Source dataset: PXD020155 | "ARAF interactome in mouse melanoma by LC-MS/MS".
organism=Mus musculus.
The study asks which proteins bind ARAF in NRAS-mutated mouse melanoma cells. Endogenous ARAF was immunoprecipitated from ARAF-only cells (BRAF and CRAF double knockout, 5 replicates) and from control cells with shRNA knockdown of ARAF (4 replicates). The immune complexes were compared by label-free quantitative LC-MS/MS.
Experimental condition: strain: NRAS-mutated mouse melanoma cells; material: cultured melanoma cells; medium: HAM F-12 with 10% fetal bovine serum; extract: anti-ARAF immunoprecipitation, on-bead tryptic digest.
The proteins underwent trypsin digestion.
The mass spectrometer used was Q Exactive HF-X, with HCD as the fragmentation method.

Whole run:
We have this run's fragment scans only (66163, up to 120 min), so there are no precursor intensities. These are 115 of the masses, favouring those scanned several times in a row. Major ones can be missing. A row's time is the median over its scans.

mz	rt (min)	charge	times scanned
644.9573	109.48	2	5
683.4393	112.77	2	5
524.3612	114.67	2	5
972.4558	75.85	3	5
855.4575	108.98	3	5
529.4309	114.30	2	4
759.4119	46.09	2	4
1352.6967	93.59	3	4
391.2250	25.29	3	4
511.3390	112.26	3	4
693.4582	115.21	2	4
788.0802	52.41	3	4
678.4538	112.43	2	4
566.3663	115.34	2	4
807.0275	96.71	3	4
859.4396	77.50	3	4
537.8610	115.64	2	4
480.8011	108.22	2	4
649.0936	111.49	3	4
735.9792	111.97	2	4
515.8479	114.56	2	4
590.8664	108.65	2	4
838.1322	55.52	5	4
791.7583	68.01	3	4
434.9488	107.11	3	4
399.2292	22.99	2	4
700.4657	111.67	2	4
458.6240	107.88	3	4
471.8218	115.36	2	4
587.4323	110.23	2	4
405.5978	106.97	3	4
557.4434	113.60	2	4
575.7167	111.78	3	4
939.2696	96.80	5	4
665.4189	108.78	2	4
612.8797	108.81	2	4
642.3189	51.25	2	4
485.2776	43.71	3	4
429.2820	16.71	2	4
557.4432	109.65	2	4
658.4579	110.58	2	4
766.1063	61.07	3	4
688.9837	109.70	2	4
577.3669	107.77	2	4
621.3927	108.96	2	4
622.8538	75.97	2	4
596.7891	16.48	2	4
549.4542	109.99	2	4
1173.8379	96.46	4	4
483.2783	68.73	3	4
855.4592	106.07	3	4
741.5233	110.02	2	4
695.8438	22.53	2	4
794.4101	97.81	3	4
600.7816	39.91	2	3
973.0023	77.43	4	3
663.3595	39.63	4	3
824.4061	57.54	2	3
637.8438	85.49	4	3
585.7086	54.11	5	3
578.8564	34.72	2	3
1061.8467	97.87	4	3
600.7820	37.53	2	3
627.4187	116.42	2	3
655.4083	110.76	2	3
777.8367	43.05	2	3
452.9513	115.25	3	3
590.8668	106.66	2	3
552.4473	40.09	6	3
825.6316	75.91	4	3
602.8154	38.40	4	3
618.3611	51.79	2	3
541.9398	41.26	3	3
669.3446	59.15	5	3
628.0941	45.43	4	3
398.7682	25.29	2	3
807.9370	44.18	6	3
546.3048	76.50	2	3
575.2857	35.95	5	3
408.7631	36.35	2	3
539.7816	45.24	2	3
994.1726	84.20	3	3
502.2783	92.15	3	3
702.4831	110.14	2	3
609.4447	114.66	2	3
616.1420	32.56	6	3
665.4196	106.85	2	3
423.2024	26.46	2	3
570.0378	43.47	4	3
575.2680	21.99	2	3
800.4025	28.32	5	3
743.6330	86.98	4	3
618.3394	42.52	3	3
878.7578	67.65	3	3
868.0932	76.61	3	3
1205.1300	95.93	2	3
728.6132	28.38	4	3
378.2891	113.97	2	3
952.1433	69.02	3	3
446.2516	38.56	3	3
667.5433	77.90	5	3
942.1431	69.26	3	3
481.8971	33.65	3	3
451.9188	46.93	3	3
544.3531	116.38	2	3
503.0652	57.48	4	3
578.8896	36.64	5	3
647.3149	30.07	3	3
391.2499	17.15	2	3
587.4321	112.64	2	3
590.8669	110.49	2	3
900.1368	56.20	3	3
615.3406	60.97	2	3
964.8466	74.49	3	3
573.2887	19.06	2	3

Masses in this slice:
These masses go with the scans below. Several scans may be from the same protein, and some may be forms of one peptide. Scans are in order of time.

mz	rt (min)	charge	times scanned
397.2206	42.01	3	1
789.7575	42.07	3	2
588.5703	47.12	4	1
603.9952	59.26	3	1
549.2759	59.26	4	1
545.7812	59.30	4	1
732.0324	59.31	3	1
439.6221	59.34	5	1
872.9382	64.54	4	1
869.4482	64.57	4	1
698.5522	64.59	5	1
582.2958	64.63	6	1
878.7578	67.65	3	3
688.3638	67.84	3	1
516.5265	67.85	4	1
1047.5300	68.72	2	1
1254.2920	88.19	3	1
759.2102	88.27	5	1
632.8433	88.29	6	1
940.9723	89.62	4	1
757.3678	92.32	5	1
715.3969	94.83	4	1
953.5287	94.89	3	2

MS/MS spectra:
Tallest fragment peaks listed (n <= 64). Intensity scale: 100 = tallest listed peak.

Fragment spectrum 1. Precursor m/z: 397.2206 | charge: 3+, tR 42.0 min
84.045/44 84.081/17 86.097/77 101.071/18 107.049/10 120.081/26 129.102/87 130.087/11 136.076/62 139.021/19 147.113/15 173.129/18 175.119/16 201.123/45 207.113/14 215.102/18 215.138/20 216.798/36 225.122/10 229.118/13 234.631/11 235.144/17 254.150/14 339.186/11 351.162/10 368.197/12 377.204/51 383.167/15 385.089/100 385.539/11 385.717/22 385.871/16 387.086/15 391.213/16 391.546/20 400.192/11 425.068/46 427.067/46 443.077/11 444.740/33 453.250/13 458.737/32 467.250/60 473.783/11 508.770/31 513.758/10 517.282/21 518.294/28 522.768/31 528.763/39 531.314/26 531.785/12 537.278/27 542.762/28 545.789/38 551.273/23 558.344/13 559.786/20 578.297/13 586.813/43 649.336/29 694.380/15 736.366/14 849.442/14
Proposed peptides: no reliable match

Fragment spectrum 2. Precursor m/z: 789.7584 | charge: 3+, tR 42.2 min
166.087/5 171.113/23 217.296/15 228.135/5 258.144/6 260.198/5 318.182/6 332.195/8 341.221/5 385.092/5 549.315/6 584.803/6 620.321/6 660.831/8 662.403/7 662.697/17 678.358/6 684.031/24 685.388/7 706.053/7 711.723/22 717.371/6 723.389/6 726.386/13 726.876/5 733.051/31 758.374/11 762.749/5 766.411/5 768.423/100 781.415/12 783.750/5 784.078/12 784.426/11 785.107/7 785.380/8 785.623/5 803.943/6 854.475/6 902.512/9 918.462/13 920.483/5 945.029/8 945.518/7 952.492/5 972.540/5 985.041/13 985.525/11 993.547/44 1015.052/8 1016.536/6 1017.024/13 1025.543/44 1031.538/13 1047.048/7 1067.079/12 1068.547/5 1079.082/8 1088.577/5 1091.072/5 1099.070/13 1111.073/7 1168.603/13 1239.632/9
Proposed peptides: {"AVFPSIVGRPRHQGVM[+15.9949]VGMGQK": "unlikely, 35%", "AVFPSIVGRPRHQGVMVGM[+15.9949]GQK": "unlikely, 25%"}
The fragments leave the site open.
Fragment ions, taking the likeliest candidate: 332.20 -> y3, 1025.54 -> y19(2+), 684.03 -> y19(3+), 1099.07 -> y20(2+), 733.05 -> y20(3+), 171.11 -> b2, 318.18 -> b3, 1047.05 -> b20(2+), 1111.07 -> b21(2+), 258.14 -> y2-NH3, 993.55 -> y19-CH4SO(2+), 1016.54 -> y19-H2O(2+), 1017.02 -> y19-NH3(2+), 1067.08 -> y20-CH4SO(2+), 768.42 -> precursor-CH4SO(3+), 783.75 -> precursor-H2O(3+), 784.08 -> precursor-NH3(3+)

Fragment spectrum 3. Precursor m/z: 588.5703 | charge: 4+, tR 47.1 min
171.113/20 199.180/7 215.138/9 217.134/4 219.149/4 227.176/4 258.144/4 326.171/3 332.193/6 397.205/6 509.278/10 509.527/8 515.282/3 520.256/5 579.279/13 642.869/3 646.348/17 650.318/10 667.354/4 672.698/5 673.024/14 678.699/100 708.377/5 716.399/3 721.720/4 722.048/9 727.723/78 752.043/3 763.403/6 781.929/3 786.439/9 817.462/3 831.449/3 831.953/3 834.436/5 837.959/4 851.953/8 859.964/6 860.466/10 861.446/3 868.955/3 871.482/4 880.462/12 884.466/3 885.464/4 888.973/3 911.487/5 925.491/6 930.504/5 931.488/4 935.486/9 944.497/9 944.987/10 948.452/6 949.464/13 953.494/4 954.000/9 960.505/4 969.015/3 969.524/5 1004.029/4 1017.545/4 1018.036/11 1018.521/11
Proposed peptides: {"AVFPSIVGRPRHQGVMVGMGQK": "probable, 90%"}
Fragment ions: 332.19 -> y3, 520.26 -> y5, 868.96 -> y16(2+), 969.02 -> y18(2+), 646.35 -> y18(3+), 1017.55 -> y19(2+), 678.70 -> y19(3+), 509.28 -> y19(4+), 727.72 -> y20(3+), 171.11 -> b2, 258.14 -> y2-NH3, 960.51 -> y18-NH3(2+), 509.53 -> y19(4+) isotope, 969.52 -> y18(2+) isotope

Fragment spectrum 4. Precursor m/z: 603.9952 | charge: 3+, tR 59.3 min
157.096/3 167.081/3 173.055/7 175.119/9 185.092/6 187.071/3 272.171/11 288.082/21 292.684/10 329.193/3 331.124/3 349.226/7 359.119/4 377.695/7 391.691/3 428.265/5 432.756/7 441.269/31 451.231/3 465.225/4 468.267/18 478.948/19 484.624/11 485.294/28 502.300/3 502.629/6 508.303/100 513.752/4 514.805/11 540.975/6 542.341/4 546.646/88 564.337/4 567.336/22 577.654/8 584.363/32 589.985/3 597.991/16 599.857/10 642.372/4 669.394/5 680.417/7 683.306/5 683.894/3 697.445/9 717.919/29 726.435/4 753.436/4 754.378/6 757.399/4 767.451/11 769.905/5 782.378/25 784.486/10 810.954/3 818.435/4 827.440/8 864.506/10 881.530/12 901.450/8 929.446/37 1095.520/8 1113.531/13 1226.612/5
Proposed peptides: {"GDDAPRAVFPSIVGRPR": "confident, 99%"}
Fragment ions: 175.12 -> y1, 272.17 -> y2, 485.29 -> y4, 584.36 -> y5, 292.68 -> y5(2+), 697.45 -> y6, 349.23 -> y6(2+), 881.53 -> y8, 441.27 -> y8(2+), 514.81 -> y9(2+), 564.34 -> y10(2+), 599.86 -> y11(2+), 726.44 -> y13(2+), 508.30 -> y14(3+), 546.65 -> y15(3+), 173.06 -> b2, 288.08 -> b3, 359.12 -> b4, 683.31 -> b7, 782.38 -> b8, 391.69 -> b8(2+), 929.45 -> b9, 465.23 -> b9(2+), 513.75 -> b10(2+), 1113.53 -> b11, 1226.61 -> b12, 769.91 -> b15(2+), 818.44 -> b16(2+), 468.27 -> y4-NH3, 567.34 -> y5-NH3, 680.42 -> y6-NH3, 767.45 -> y7-NH3, 864.51 -> y8-NH3, 432.76 -> y8-NH3(2+), 669.39 -> y12-NH3(2+), 717.92 -> y13-NH3(2+), 753.44 -> y14-NH3(2+), 810.95 -> y15-NH3(2+), 1095.52 -> b11-H2O, 331.12 -> a4, 754.38 -> a8, 901.45 -> a9, 597.99 -> precursor-H2O(3+), 157.10 -> internal VG, 167.08 -> internal PS-H2O, 185.09 -> internal PS, 187.07 -> internal DA

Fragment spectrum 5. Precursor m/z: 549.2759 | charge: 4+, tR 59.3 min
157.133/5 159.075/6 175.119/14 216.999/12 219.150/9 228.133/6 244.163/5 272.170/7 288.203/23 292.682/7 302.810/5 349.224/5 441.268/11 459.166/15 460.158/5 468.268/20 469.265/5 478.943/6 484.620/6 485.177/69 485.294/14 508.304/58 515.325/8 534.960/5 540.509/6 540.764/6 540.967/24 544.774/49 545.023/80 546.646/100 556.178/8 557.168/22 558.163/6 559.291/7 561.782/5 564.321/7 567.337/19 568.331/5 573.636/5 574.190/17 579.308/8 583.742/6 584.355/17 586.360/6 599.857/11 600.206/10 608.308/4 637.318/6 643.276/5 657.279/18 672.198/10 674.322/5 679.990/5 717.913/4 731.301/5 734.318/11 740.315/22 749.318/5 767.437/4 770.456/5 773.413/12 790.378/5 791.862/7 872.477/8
Against scan 4, this peptide measures about 384.11 Da heavier. Recurring here: that scan's y4, y5, y5(2+), y6(2+), y8(2+), y11(2+), y14(3+) and y15(3+). Shifted by that mass, divided by the ion's charge: that scan's b2 to 557.17 (b6 here), b3 to 672.20 (b7 here), b8(2+) to 583.74 (b12(2+) here), b9(2+) to 657.28 (b13(2+) here).
Proposed peptides: {"AGFAGDDAPRAVFPSIVGRPR with a calcium ion in place of two protons (+37.947 Da); the site is not settled": "probable, 90%"}
Fragment ions: 175.12 -> y1, 272.17 -> y2, 485.29 -> y4, 584.36 -> y5, 292.68 -> y5(2+), 349.22 -> y6(2+), 441.27 -> y8(2+), 599.86 -> y11(2+), 484.62 -> y13(3+), 508.30 -> y14(3+), 546.65 -> y15(3+), 557.17 -> b6, 672.20 -> b7, 583.74 -> b12(2+), 657.28 -> b13(2+), 749.32 -> b15(2+), 468.27 -> y4-NH3, 567.34 -> y5-NH3, 717.91 -> y13-NH3(2+), 740.32 -> b15-H2O(2+), 544.77 -> precursor-H2O(4+), 545.02 -> precursor-NH3(4+)

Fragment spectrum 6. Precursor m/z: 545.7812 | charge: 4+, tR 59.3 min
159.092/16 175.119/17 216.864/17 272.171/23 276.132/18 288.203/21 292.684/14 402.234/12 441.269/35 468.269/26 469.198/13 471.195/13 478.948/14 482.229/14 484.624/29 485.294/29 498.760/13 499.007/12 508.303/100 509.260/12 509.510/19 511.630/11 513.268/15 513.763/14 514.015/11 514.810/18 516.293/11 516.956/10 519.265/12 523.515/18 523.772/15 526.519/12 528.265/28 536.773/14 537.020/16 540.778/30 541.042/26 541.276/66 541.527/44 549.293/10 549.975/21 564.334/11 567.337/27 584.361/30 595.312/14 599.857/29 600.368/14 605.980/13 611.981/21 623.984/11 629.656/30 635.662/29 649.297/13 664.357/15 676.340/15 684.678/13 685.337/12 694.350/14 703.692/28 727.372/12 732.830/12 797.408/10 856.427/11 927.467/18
Relative to scan 5, this peptide measures about 13.98 Da lighter. The peaks in common include scan 5's y2, y4, y5, y5(2+), y8(2+), y11(2+), y13(3+) and y14(3+).
Proposed peptides: {"AGFAGDDAPRAVFPSIVGRPR with an aluminium ion in place of three protons (+23.958 Da); the site is not settled": "probable, 90%"}
Fragment ions: 175.12 -> y1, 272.17 -> y2, 485.29 -> y4, 584.36 -> y5, 292.68 -> y5(2+), 441.27 -> y8(2+), 514.81 -> y9(2+), 564.33 -> y10(2+), 599.86 -> y11(2+), 484.62 -> y13(3+), 508.30 -> y14(3+), 611.98 -> y17(3+), 635.66 -> y18(3+), 684.68 -> y19(3+), 513.76 -> y19(4+), 703.69 -> y20(3+), 276.13 -> b3, 468.27 -> y4-NH3, 567.34 -> y5-NH3, 541.28 -> precursor-H2O(4+), 541.53 -> precursor-NH3(4+), 727.37 -> precursor(3+), 514.02 -> y19(4+) isotope

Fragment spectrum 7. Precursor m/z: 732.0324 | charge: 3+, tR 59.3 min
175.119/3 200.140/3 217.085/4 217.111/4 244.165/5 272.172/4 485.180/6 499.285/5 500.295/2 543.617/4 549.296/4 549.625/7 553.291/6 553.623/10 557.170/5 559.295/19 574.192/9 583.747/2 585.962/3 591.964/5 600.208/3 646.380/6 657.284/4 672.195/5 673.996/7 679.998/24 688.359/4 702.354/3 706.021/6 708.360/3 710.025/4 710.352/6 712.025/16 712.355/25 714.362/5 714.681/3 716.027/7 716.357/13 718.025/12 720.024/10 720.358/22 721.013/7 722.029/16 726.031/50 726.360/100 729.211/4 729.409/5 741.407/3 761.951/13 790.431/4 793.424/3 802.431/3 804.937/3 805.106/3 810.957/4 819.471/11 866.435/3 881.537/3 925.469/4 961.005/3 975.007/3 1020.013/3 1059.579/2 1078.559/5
Proposed peptides: {"AGFAGDDAPRAVFPSIVGRPR, carrying a calcium ion in place of two protons (+37.947 Da) at an undetermined site": "possible, 40%"}
Fragment ions: 175.12 -> y1, 272.17 -> y2, 881.54 -> y8, 761.95 -> y14(2+), 819.47 -> y15(2+), 557.17 -> b6, 672.20 -> b7, 583.75 -> b12(2+), 657.28 -> b13(2+), 810.96 -> y15-NH3(2+), 726.03 -> precursor-H2O(3+), 726.36 -> precursor-NH3(3+)

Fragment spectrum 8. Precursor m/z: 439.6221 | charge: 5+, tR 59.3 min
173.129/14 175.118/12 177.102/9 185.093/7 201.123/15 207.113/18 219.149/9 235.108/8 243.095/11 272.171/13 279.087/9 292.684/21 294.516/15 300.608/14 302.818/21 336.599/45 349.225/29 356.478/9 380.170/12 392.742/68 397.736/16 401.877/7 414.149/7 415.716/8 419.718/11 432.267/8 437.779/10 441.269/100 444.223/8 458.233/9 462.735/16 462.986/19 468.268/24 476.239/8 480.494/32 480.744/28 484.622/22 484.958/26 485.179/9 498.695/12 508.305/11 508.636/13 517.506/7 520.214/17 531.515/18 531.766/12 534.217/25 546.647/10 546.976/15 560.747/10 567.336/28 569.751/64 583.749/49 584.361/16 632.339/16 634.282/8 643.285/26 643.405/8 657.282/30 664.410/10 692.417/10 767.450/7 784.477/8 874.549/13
The same neutral mass as scan 5, at another charge and at about the same time. Recurring here: that scan's y2, y5, y5(2+), y6(2+), y8(2+), y13(3+), y14(3+) and y15(3+).
Proposed peptides: {"AGFAGDDAPRAVFPSIVGRPR + a calcium ion in place of two protons (+37.947 Da) (site open)": "probable, 90%"}
Fragment ions: 175.12 -> y1, 272.17 -> y2, 584.36 -> y5, 292.68 -> y5(2+), 349.23 -> y6(2+), 784.48 -> y7, 392.74 -> y7(2+), 441.27 -> y8(2+), 294.52 -> y8(3+), 484.62 -> y13(3+), 508.31 -> y14(3+), 546.65 -> y15(3+), 498.70 -> b10(2+), 534.22 -> b11(2+), 583.75 -> b12(2+), 657.28 -> b13(2+), 468.27 -> y4-NH3, 567.34 -> y5-NH3, 767.45 -> y7-NH3, 432.27 -> y8-H2O(2+), 173.13 -> internal SI-CO, 185.09 -> internal PS, 201.12 -> internal SI, 484.96 -> y13(3+) isotope, 508.64 -> y14(3+) isotope, 546.98 -> y15(3+) isotope

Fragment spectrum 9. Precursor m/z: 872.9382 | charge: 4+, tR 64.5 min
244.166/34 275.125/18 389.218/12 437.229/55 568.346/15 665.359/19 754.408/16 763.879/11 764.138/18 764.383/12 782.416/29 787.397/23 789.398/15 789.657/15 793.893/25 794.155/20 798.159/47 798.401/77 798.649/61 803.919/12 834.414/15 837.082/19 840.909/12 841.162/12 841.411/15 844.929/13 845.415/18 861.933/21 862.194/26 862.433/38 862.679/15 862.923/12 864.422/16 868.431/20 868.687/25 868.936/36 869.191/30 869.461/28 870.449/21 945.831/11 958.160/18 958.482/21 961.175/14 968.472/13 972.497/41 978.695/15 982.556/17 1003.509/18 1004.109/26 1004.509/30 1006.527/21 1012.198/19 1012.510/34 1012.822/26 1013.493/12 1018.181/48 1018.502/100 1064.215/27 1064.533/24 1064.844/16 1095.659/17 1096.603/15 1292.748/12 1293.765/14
Proposed peptides: {"IWHHTFYNELRVAPEEHPVLLTEAPLNPK and a calcium ion in place of two protons (+37.947 Da), position not fixed by the fragments": "possible, 40%"}
Fragment ions: 244.17 -> y2, 568.35 -> y5, 869.46 -> y8, 982.56 -> y9, 1095.66 -> y10, 798.40 -> y14(2+), 862.92 -> y15(2+), 754.41 -> y20(3+), 972.50 -> y25(3+), 1018.18 -> y26(3+), 437.23 -> b3, 834.41 -> b13(2+), 789.40 -> y14-H2O(2+), 868.43 -> precursor-H2O(4+), 868.69 -> precursor-NH3(4+), 868.94 -> precursor-NH3(4+) isotope, 869.19 -> precursor-NH3(4+) 2nd isotope

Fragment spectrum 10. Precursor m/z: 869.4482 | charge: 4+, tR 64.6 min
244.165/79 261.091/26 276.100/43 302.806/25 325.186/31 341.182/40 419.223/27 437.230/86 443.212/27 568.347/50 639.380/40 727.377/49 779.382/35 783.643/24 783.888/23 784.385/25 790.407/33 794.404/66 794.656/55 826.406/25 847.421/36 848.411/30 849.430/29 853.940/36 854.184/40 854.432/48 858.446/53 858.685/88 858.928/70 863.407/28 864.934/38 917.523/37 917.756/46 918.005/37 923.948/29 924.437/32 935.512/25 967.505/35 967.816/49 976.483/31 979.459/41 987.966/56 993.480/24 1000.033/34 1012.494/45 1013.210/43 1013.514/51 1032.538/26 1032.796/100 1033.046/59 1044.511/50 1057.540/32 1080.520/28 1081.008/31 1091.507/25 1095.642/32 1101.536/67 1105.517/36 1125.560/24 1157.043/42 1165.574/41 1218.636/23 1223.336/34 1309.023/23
Proposed peptides: {"IWHHTFYNELRVAPEEHPVLLTEAPLNPK plus an aluminium ion in place of three protons (+23.958 Da), site not determined": "possible, 40%"}
Fragment ions: 244.17 -> y2, 568.35 -> y5, 639.38 -> y6, 1095.64 -> y10, 967.82 -> y25(3+), 1013.51 -> y26(3+), 794.66 -> y27(4+), 437.23 -> b3, 341.18 -> y3-NH3, 847.42 -> y15-NH3(2+), 419.22 -> b3-H2O, 864.93 -> precursor-H2O(4+), 325.19 -> internal PLN

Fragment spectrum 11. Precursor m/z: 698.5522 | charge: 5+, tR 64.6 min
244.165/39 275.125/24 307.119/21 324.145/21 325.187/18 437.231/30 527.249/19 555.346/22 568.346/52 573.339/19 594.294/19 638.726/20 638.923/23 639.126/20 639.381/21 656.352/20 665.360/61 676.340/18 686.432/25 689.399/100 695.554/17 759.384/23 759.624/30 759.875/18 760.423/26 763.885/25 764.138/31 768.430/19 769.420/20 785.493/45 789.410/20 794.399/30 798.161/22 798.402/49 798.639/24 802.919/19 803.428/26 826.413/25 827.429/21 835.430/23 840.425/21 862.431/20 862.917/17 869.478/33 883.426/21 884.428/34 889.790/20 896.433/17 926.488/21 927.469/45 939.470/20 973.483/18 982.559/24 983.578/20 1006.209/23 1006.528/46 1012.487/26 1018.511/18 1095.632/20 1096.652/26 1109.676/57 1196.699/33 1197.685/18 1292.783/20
Proposed peptides: {"IWHHTFYNELRVAPEEHPVLLTEAPLNPK and a calcium ion in place of two protons (+37.947 Da), position not fixed by the fragments": "possible, 40%"}
Fragment ions: 244.17 -> y2, 568.35 -> y5, 639.38 -> y6, 768.43 -> y7, 869.48 -> y8, 982.56 -> y9, 1095.63 -> y10, 798.40 -> y14(2+), 862.92 -> y15(2+), 835.43 -> y22(3+), 889.79 -> y23(3+), 638.73 -> y27(5+), 437.23 -> b3, 789.41 -> y14-H2O(2+), 325.19 -> internal PLN, 638.92 -> y27(5+) isotope, 639.13 -> y27(5+) 2nd isotope

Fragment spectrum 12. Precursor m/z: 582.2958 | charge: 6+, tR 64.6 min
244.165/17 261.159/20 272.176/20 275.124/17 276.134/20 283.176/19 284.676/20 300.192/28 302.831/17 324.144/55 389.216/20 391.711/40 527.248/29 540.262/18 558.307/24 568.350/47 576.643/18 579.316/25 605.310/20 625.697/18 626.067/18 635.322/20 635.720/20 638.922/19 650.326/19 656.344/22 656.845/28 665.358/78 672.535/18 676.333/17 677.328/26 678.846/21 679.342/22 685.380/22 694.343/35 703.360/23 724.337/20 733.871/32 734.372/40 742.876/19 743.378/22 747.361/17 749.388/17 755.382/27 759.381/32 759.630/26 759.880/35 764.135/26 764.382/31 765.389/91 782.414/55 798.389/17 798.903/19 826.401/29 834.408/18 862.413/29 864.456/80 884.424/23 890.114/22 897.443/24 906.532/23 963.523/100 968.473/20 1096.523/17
Proposed peptides: no peptide assigned

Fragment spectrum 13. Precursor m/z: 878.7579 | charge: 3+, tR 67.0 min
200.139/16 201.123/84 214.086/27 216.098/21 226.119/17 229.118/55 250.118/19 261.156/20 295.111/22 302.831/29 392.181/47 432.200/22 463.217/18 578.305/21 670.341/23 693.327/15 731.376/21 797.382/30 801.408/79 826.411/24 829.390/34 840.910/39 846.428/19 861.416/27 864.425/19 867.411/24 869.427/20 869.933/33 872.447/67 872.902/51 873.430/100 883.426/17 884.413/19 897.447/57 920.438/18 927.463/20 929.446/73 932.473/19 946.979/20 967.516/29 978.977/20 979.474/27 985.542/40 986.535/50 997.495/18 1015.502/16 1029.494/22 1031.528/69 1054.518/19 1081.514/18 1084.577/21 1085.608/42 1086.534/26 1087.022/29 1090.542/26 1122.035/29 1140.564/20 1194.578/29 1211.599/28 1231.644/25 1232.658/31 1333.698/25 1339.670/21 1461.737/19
Proposed peptides: {"DLYANTVLSGGTTM[+15.9949]YPGIADRM[+15.9949]QK": "possible, 50%", "DLYANTVLSGGTTM[+15.9949]YPGLADRM[+15.9949]QK": "possible, 50%"}
Leucine and isoleucine cannot be told apart here.
Fragment ions, taking the likeliest candidate: 578.31 -> y4, 693.33 -> y5, 1031.53 -> y9, 1194.58 -> y10, 829.39 -> y15(2+), 872.90 -> y16(2+), 929.45 -> y17(2+), 978.98 -> y18(2+), 1029.49 -> y19(2+), 1086.53 -> y20(2+), 1122.04 -> y21(2+), 229.12 -> b2, 392.18 -> b3, 463.22 -> b4, 797.38 -> y15-CH4SO(2+), 897.45 -> y17-CH4SO(2+), 920.44 -> y17-H2O(2+), 946.98 -> y18-CH4SO(2+), 997.50 -> y19-CH4SO(2+), 1054.52 -> y20-CH4SO(2+), 872.45 -> b8-H2O, 873.43 -> b8-NH3, 201.12 -> a2, 216.10 -> internal GGT, 432.20 -> internal RM[+15.9949]Q, 979.47 -> y18(2+) isotope

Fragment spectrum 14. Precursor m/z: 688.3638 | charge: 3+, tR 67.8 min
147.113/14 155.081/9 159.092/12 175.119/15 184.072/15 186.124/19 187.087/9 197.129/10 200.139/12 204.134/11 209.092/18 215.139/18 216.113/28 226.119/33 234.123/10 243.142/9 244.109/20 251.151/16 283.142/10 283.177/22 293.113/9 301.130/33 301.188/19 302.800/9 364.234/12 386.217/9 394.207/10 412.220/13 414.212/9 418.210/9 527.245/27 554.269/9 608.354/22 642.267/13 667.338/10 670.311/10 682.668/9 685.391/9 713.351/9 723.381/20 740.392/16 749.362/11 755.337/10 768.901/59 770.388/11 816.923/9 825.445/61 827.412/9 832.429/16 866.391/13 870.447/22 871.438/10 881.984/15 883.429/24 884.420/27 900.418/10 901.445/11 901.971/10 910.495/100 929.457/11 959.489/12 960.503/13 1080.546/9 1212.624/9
Proposed peptides: {"GWGLLGPRNELFDAAKYR": "confident, 99%"}
Fragment ions: 175.12 -> y1, 608.35 -> y5, 723.38 -> y6, 870.45 -> y7, 740.39 -> y12(2+), 768.90 -> y13(2+), 825.45 -> y14(2+), 881.98 -> y15(2+), 910.50 -> y16(2+), 244.11 -> b2, 301.13 -> b3, 414.21 -> b4, 1080.55 -> b10, 816.92 -> y14-NH3(2+), 901.97 -> y16-NH3(2+), 216.11 -> a2, 386.22 -> a4, 155.08 -> internal GP, 200.14 -> internal AK, 159.09 -> imm. W

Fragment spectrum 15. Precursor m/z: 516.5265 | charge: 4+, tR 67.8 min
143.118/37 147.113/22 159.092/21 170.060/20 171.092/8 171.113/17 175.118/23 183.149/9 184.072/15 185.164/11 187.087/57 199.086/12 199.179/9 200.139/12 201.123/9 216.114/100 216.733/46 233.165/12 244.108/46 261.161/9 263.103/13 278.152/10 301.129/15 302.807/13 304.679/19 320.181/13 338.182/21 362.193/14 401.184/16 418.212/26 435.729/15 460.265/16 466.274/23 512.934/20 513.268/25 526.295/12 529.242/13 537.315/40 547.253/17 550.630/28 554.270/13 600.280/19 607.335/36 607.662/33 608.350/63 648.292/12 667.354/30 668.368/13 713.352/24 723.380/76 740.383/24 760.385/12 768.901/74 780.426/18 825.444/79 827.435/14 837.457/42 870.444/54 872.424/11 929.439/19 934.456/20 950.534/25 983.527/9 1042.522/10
The same neutral mass as scan 14, at another charge and at about the same time. Recurring here: that scan's b3, y1, y5, y6, y7, y12(2+), y13(2+) and y14(2+).
Proposed peptides: {"GWGLLGPRNELFDAAKYR": "confident, 99%"}
Fragment ions: 175.12 -> y1, 338.18 -> y2, 466.27 -> y3, 537.32 -> y4, 608.35 -> y5, 304.68 -> y5(2+), 723.38 -> y6, 362.19 -> y6(2+), 870.44 -> y7, 435.73 -> y7(2+), 983.53 -> y8, 740.38 -> y12(2+), 768.90 -> y13(2+), 512.93 -> y13(3+), 825.44 -> y14(2+), 550.63 -> y14(3+), 607.34 -> y16(3+), 244.11 -> b2, 301.13 -> b3, 760.39 -> y13-NH3(2+), 216.11 -> a2, 143.12 -> internal GL-CO, 171.11 -> internal GL, 200.14 -> internal AK, 233.17 -> internal LF-CO, 261.16 -> internal LF, 263.10 -> internal FD, 159.09 -> imm. W, 513.27 -> y13(3+) isotope

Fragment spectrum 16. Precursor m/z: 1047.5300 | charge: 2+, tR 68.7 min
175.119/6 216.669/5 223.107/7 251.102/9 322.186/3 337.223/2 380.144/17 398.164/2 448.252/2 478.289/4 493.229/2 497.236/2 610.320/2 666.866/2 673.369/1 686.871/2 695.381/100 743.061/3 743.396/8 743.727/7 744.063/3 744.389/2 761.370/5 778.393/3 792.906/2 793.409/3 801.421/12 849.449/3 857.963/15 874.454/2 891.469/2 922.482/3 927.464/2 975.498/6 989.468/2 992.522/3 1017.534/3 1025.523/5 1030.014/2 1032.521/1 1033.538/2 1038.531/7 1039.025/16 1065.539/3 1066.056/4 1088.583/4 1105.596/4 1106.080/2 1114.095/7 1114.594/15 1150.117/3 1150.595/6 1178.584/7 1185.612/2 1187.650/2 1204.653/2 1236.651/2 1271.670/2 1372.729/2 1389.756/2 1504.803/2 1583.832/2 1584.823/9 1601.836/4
Proposed peptides: {"SYELPDGQVITIGNERFR": "confident, 99%"}
Fragment ions: 175.12 -> y1, 322.19 -> y2, 478.29 -> y3, 778.39 -> y6, 891.47 -> y7, 992.52 -> y8, 1105.60 -> y9, 666.87 -> y11(2+), 1389.76 -> y12, 695.38 -> y12(2+), 1601.84 -> y14, 801.42 -> y14(2+), 857.96 -> y15(2+), 922.48 -> y16(2+), 251.10 -> b2, 380.14 -> b3, 493.23 -> b4, 761.37 -> y6-NH3, 874.45 -> y7-NH3, 975.50 -> y8-NH3, 1088.58 -> y9-NH3, 1187.65 -> y10-NH3, 1372.73 -> y12-NH3, 686.87 -> y12-NH3(2+), 744.39 -> y13-NH3(2+), 1583.83 -> y14-H2O, 1584.82 -> y14-NH3, 792.91 -> y14-NH3(2+), 849.45 -> y15-NH3(2+), 223.11 -> a2, 1038.53 -> precursor-H2O(2+), 1039.03 -> precursor-NH3(2+), 398.16 -> internal PDGQ, 497.24 -> internal PDGQV, 610.32 -> internal PDGQVI, 793.41 -> y14-NH3(2+) isotope

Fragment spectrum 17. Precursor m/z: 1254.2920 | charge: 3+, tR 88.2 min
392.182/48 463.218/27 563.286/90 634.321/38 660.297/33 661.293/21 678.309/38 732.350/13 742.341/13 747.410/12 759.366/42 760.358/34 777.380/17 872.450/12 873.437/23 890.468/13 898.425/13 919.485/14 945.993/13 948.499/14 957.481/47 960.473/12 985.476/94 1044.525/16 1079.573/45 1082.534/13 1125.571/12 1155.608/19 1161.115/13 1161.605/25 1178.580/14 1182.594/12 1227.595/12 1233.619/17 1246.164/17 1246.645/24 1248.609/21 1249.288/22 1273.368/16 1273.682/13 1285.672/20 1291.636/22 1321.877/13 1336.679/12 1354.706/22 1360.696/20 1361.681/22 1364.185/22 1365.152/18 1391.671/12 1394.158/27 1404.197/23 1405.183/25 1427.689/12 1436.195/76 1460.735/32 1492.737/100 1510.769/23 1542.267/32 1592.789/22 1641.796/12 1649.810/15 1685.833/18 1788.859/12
Proposed peptides: {"DLYANTVLSGGTTM[+15.9949]YPGIADRMQKEITALAPSTMK": "possible, 45%", "DLYANTVLSGGTTM[+15.9949]YPGLADRMQKEITALAPSTMK": "possible, 45%"}
Leucine and isoleucine cannot be told apart here.
Fragment ions, taking the likeliest candidate: 563.29 -> y5, 634.32 -> y6, 747.41 -> y7, 919.49 -> y9, 1161.61 -> y11, 945.99 -> y17(2+), 1079.57 -> y20(2+), 1161.12 -> y21(2+), 1364.19 -> y25(2+), 1436.20 -> y27(2+), 1492.74 -> y28(2+), 1542.27 -> y29(2+), 1592.79 -> y30(2+), 1649.81 -> y31(2+), 392.18 -> b3, 463.22 -> b4, 678.31 -> b6, 777.38 -> b7, 890.47 -> b8, 1365.15 -> b25(2+), 1427.69 -> y27-NH3(2+), 660.30 -> b6-H2O, 661.29 -> b6-NH3, 759.37 -> b7-H2O, 760.36 -> b7-NH3, 872.45 -> b8-H2O, 873.44 -> b8-NH3, 960.47 -> b9-NH3, 1227.60 -> b23-H2O(2+), 1291.64 -> b24-H2O(2+), 1248.61 -> precursor-NH3(3+)

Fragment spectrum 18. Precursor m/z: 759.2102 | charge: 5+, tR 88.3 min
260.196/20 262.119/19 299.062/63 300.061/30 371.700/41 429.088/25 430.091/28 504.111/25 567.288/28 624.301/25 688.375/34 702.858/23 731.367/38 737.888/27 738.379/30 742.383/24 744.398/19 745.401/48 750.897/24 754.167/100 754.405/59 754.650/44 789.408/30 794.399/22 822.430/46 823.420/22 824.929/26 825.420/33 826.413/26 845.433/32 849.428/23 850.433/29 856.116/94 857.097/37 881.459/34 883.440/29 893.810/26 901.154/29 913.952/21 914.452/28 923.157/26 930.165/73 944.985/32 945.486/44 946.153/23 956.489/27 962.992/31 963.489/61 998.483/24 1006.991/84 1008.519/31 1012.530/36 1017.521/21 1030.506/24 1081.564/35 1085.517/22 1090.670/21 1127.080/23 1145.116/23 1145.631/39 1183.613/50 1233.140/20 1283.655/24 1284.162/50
Proposed peptides: {"IVLATNIAETSITVNDIVHVVDSGLHKEERYDLK": "probable, 90%"}
Fragment ions: 260.20 -> y2, 823.42 -> y6, 737.89 -> y12(2+), 962.99 -> y16(2+), 1012.53 -> y17(2+), 1183.61 -> y20(2+), 789.41 -> y20(3+), 1233.14 -> y21(2+), 822.43 -> y21(3+), 1283.66 -> y22(2+), 856.12 -> y22(3+), 893.81 -> y23(3+), 956.49 -> y25(3+), 963.49 -> y16(2+) isotope, 1284.16 -> y22(2+) isotope

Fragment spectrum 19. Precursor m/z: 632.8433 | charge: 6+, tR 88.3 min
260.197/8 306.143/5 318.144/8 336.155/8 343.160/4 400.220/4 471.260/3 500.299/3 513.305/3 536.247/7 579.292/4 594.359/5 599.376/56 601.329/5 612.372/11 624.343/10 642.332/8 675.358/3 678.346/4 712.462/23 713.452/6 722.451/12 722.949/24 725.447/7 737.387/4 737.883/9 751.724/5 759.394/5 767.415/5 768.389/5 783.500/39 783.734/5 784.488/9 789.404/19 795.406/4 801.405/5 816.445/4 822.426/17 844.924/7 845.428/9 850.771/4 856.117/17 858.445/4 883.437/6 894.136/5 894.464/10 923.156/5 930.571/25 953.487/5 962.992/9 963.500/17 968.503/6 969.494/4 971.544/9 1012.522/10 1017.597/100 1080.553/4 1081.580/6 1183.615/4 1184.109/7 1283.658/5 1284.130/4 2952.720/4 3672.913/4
Same neutral mass as scan 18, at another charge and at about the same time. The peaks in common include scan 18's y12(2+), y16(2+), y17(2+), y20(2+), y20(3+), y21(3+), y22(2+) and y22(3+).
Proposed peptides: {"IVLATNIAETSITVNDIVHVVDSGLHKEERYDLK": "probable, 90%"}
Fragment ions: 260.20 -> y2, 1080.55 -> y8, 737.88 -> y12(2+), 795.41 -> y13(2+), 844.92 -> y14(2+), 894.46 -> y15(2+), 962.99 -> y16(2+), 642.33 -> y16(3+), 1012.52 -> y17(2+), 675.36 -> y17(3+), 1183.62 -> y20(2+), 789.40 -> y20(3+), 822.43 -> y21(3+), 1283.66 -> y22(2+), 856.12 -> y22(3+), 612.37 -> b6, 725.45 -> b7, 594.36 -> b6-H2O, 343.16 -> internal NDI, 400.22 -> internal LATN, 845.43 -> y14(2+) isotope, 963.50 -> y16(2+) isotope, 1184.11 -> y20(2+) isotope
Another precursor seems to contribute: TFSFAIPLIEK [z=2] - 336.16 -> b3, 599.38 -> y5, 712.46 -> y6, 1017.60 -> y9

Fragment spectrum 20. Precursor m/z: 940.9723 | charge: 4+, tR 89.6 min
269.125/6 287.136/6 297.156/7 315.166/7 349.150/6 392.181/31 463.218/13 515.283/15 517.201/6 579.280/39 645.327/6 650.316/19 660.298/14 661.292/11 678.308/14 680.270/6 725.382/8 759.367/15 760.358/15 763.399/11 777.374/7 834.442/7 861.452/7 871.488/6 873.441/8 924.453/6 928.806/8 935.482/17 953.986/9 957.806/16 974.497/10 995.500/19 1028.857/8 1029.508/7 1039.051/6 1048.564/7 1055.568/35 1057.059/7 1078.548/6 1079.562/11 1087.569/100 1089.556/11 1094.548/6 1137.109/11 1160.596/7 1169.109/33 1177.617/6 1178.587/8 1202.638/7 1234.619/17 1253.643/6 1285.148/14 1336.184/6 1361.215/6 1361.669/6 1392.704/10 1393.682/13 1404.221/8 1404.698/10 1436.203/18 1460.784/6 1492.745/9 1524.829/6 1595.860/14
Proposed peptides: {"DLYANTVLSGGTTMYPGIADRMQKEITALAPSTM[+15.9949]K": "possible, 50%", "DLYANTVLSGGTTMYPGLADRMQKEITALAPSTM[+15.9949]K": "possible, 50%"}
Leucine and isoleucine cannot be told apart here.
Fragment ions, taking the likeliest candidate: 579.28 -> y5, 650.32 -> y6, 763.40 -> y7, 834.44 -> y8, 935.48 -> y9, 1048.56 -> y10, 1177.62 -> y11, 953.99 -> y17(2+), 1039.05 -> y19(2+), 1087.57 -> y20(2+), 725.38 -> y20(3+), 1169.11 -> y21(2+), 1234.62 -> y22(2+), 1285.15 -> y23(2+), 1392.70 -> y26(2+), 928.81 -> y26(3+), 1436.20 -> y27(2+), 957.81 -> y27(3+), 1492.75 -> y28(2+), 995.50 -> y28(3+), 392.18 -> b3, 463.22 -> b4, 678.31 -> b6, 777.37 -> b7, 515.28 -> y5-CH4SO, 871.49 -> y9-CH4SO, 1160.60 -> y11-NH3, 1055.57 -> y20-CH4SO(2+), 1078.55 -> y20-H2O(2+), 660.30 -> b6-H2O, 759.37 -> b7-H2O, 760.36 -> b7-NH3, 873.44 -> b8-NH3, 1404.70 -> b26-H2O(2+), 269.13 -> internal ANT-H2O, 287.14 -> internal ANT, 297.16 -> internal NTV-H2O, 315.17 -> internal NTV, 349.15 -> internal YAN

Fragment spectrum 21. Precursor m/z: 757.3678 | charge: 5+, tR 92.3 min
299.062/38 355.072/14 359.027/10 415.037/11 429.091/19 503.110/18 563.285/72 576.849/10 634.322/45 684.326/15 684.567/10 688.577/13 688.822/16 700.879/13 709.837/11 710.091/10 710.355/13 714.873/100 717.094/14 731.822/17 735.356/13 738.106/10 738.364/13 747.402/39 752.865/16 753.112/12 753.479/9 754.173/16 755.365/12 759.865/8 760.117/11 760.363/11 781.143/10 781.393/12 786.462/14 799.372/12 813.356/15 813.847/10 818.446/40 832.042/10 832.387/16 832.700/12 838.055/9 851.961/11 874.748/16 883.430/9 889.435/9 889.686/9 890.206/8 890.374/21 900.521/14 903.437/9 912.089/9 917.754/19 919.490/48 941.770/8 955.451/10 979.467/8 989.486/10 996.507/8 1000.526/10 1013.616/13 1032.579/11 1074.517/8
Proposed peptides: {"DLYANTVLSGGTTMYPGIADRMQKEITALAPSTMK and a calcium ion in place of two protons (+37.947 Da), position not fixed by the fragments": "unlikely, 20%", "DLYANTVLSGGTTMYPGLADRMQKEITALAPSTMK with a calcium ion in place of two protons (+37.947 Da); the site is not settled": "unlikely, 20%"}
Leucine and isoleucine cannot be told apart here.
Fragment ions, taking the likeliest candidate: 563.29 -> y5, 634.32 -> y6, 747.40 -> y7, 818.45 -> y8, 919.49 -> y9, 1032.58 -> y10, 874.75 -> b24(3+), 917.75 -> b25(3+), 955.45 -> b26(3+), 700.88 -> y13-NH3(2+)

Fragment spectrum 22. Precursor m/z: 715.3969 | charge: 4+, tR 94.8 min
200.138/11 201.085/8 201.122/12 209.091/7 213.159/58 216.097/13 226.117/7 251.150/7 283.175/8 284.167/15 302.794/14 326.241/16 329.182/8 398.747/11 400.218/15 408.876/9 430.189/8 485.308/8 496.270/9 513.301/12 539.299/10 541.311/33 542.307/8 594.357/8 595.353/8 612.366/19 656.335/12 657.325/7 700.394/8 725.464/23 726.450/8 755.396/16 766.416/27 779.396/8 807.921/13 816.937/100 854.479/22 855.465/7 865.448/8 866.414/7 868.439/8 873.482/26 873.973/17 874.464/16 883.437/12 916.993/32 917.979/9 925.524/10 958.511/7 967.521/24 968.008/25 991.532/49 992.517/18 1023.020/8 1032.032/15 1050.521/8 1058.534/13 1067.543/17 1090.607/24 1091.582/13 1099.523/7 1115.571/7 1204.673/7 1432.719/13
Against scan 18, this peptide measures about 933.46 Da lighter. Moved by the same mass, divided by the ion's charge: that scan's y16(2+) to 496.27 (y9(2+) here), y21(2+) to 766.42 (y14(2+) here), y22(2+) to 816.94 (y15(2+) here).
Proposed peptides: {"IVLATNIAETSITVNDIVHVVDSGLHK": "confident, 99%"}
Fragment ions: 284.17 -> y2, 541.31 -> y5, 656.34 -> y6, 755.40 -> y7, 854.48 -> y8, 991.53 -> y9, 496.27 -> y9(2+), 1090.61 -> y10, 766.42 -> y14(2+), 816.94 -> y15(2+), 873.48 -> y16(2+), 916.99 -> y17(2+), 967.52 -> y18(2+), 1032.03 -> y19(2+), 1067.54 -> y20(2+), 213.16 -> b2, 326.24 -> b3, 612.37 -> b6, 725.46 -> b7, 925.52 -> b9, 807.92 -> y15-H2O(2+), 958.51 -> y18-H2O(2+), 1023.02 -> y19-H2O(2+), 1058.53 -> y20-H2O(2+), 1115.57 -> y21-NH3(2+), 594.36 -> b6-H2O, 595.35 -> b6-NH3, 201.09 -> internal AE, 201.12 -> internal SI, 216.10 -> internal TN, 251.15 -> internal LH, 329.18 -> internal TNI, 400.22 -> internal LATN, 430.19 -> internal TVND

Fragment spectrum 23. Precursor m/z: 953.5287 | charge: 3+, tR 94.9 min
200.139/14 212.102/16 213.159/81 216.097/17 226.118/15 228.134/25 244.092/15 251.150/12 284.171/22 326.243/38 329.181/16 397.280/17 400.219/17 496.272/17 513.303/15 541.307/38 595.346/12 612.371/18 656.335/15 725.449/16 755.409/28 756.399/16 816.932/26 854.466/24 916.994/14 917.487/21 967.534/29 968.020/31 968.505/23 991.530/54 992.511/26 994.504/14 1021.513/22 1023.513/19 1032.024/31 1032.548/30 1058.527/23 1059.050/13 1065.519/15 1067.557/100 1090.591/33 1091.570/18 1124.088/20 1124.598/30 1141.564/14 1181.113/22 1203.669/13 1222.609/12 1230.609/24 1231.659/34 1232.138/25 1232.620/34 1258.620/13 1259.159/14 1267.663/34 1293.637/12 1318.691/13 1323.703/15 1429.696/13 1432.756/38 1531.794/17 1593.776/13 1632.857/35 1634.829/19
Same neutral mass as scan 22, at another charge and at about the same time. The peaks in common include scan 22's y9, y9(2+), y10, y15(2+), y17(2+), y18(2+), y19(2+) and y20(2+).
Proposed peptides: {"IVLATNIAETSITVNDIVHVVDSGLHK": "confident, 99%"}
Fragment ions: 284.17 -> y2, 541.31 -> y5, 656.34 -> y6, 755.41 -> y7, 854.47 -> y8, 991.53 -> y9, 496.27 -> y9(2+), 1090.59 -> y10, 1203.67 -> y11, 1318.69 -> y12, 1432.76 -> y13, 1531.79 -> y14, 1632.86 -> y15, 816.93 -> y15(2+), 916.99 -> y17(2+), 967.53 -> y18(2+), 1032.02 -> y19(2+), 1067.56 -> y20(2+), 1124.09 -> y21(2+), 1181.11 -> y22(2+), 1323.70 -> y25(2+), 213.16 -> b2, 326.24 -> b3, 397.28 -> b4, 612.37 -> b6, 725.45 -> b7, 1231.66 -> b24(2+), 1023.51 -> y19-NH3(2+), 1059.05 -> y20-NH3(2+), 595.35 -> b6-NH3, 200.14 -> internal NI-CO, 216.10 -> internal TN, 228.13 -> internal NI, 251.15 -> internal LH, 329.18 -> internal TNI, 400.22 -> internal LATN, 917.49 -> y17(2+) isotope, 1124.60 -> y21(2+) isotope

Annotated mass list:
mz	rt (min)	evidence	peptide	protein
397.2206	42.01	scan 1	unknown	-
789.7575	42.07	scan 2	AVFPSIVGRPRHQGVM[+15.9949]VGMGQK (only a guess)	Actg1 (or a close relative), if the peptide is right
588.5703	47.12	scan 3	AVFPSIVGRPRHQGVMVGMGQK	Actg1 (or a close relative)
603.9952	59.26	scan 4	GDDAPRAVFPSIVGRPR	Actg1 (or a close relative)
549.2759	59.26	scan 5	AGFAGDDAPRAVFPSIVGRPR and a calcium ion in place of two protons (+37.947 Da), position not fixed by the fragments	Actg1 (or a close relative)
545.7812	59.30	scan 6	AGFAGDDAPRAVFPSIVGRPR, carrying an aluminium ion in place of three protons (+23.958 Da) at an undetermined site	Actg1 (or a close relative)
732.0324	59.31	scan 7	AGFAGDDAPRAVFPSIVGRPR plus a calcium ion in place of two protons (+37.947 Da), site not determined (only a guess)	Actg1 (or a close relative), if the peptide is right
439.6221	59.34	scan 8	AGFAGDDAPRAVFPSIVGRPR and a calcium ion in place of two protons (+37.947 Da), position not fixed by the fragments	Actg1 (or a close relative)
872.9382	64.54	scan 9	IWHHTFYNELRVAPEEHPVLLTEAPLNPK with a calcium ion in place of two protons (+37.947 Da) (unlocalised) (only a guess)	Actg1 (or a close relative), if the peptide is right
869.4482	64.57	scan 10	IWHHTFYNELRVAPEEHPVLLTEAPLNPK, carrying an aluminium ion in place of three protons (+23.958 Da) at an undetermined site (only a guess)	Actg1 (or a close relative), if the peptide is right
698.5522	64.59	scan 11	IWHHTFYNELRVAPEEHPVLLTEAPLNPK and a calcium ion in place of two protons (+37.947 Da), position not fixed by the fragments (only a guess)	Actg1 (or a close relative), if the peptide is right
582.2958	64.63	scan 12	unknown	-
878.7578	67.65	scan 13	DLYANTVLSGGTTM[+15.9949]YPGIADRM[+15.9949]QK (I or L uncertain)	Actg1 (or a close relative)
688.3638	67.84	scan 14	GWGLLGPRNELFDAAKYR	Dhx30
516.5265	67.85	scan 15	GWGLLGPRNELFDAAKYR	Dhx30
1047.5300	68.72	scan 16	SYELPDGQVITIGNERFR	Actg1 (or a close relative)
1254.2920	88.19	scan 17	DLYANTVLSGGTTM[+15.9949]YPGIADRMQKEITALAPSTMK (I or L uncertain)	Actg1 (or a close relative)
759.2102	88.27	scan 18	IVLATNIAETSITVNDIVHVVDSGLHKEERYDLK	Dhx30
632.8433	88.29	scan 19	IVLATNIAETSITVNDIVHVVDSGLHKEERYDLK	Dhx30
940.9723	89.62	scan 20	DLYANTVLSGGTTMYPGIADRMQKEITALAPSTM[+15.9949]K (I or L uncertain)	Actg1 (or a close relative)
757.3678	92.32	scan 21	DLYANTVLSGGTTMYPGIADRMQKEITALAPSTMK, carrying a calcium ion in place of two protons (+37.947 Da) at an undetermined site (only a guess)	Actg1 (or a close relative), if the peptide is right
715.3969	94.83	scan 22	IVLATNIAETSITVNDIVHVVDSGLHK	Dhx30
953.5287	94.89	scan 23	IVLATNIAETSITVNDIVHVVDSGLHK	Dhx30

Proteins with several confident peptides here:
- Scans 3, 4, 5, 6, 8, 13, 16, 17 and 20: 6 peptides of Actin, cytoplasmic 2 (Actg1, P63260). These scans cover residues 19-50, 239-256 and 292-326 of its 375 residues. Each could also come from a close relative. Scans 2, 7, 9, 10, 11 and 21 may belong here too.
- Scans 14, 15, 18, 19, 22 and 23: 3 peptides of ATP-dependent RNA helicase DHX30 (Dhx30, Q99PU8). These scans cover residues 146-163 and 750-783 of its 1217 residues.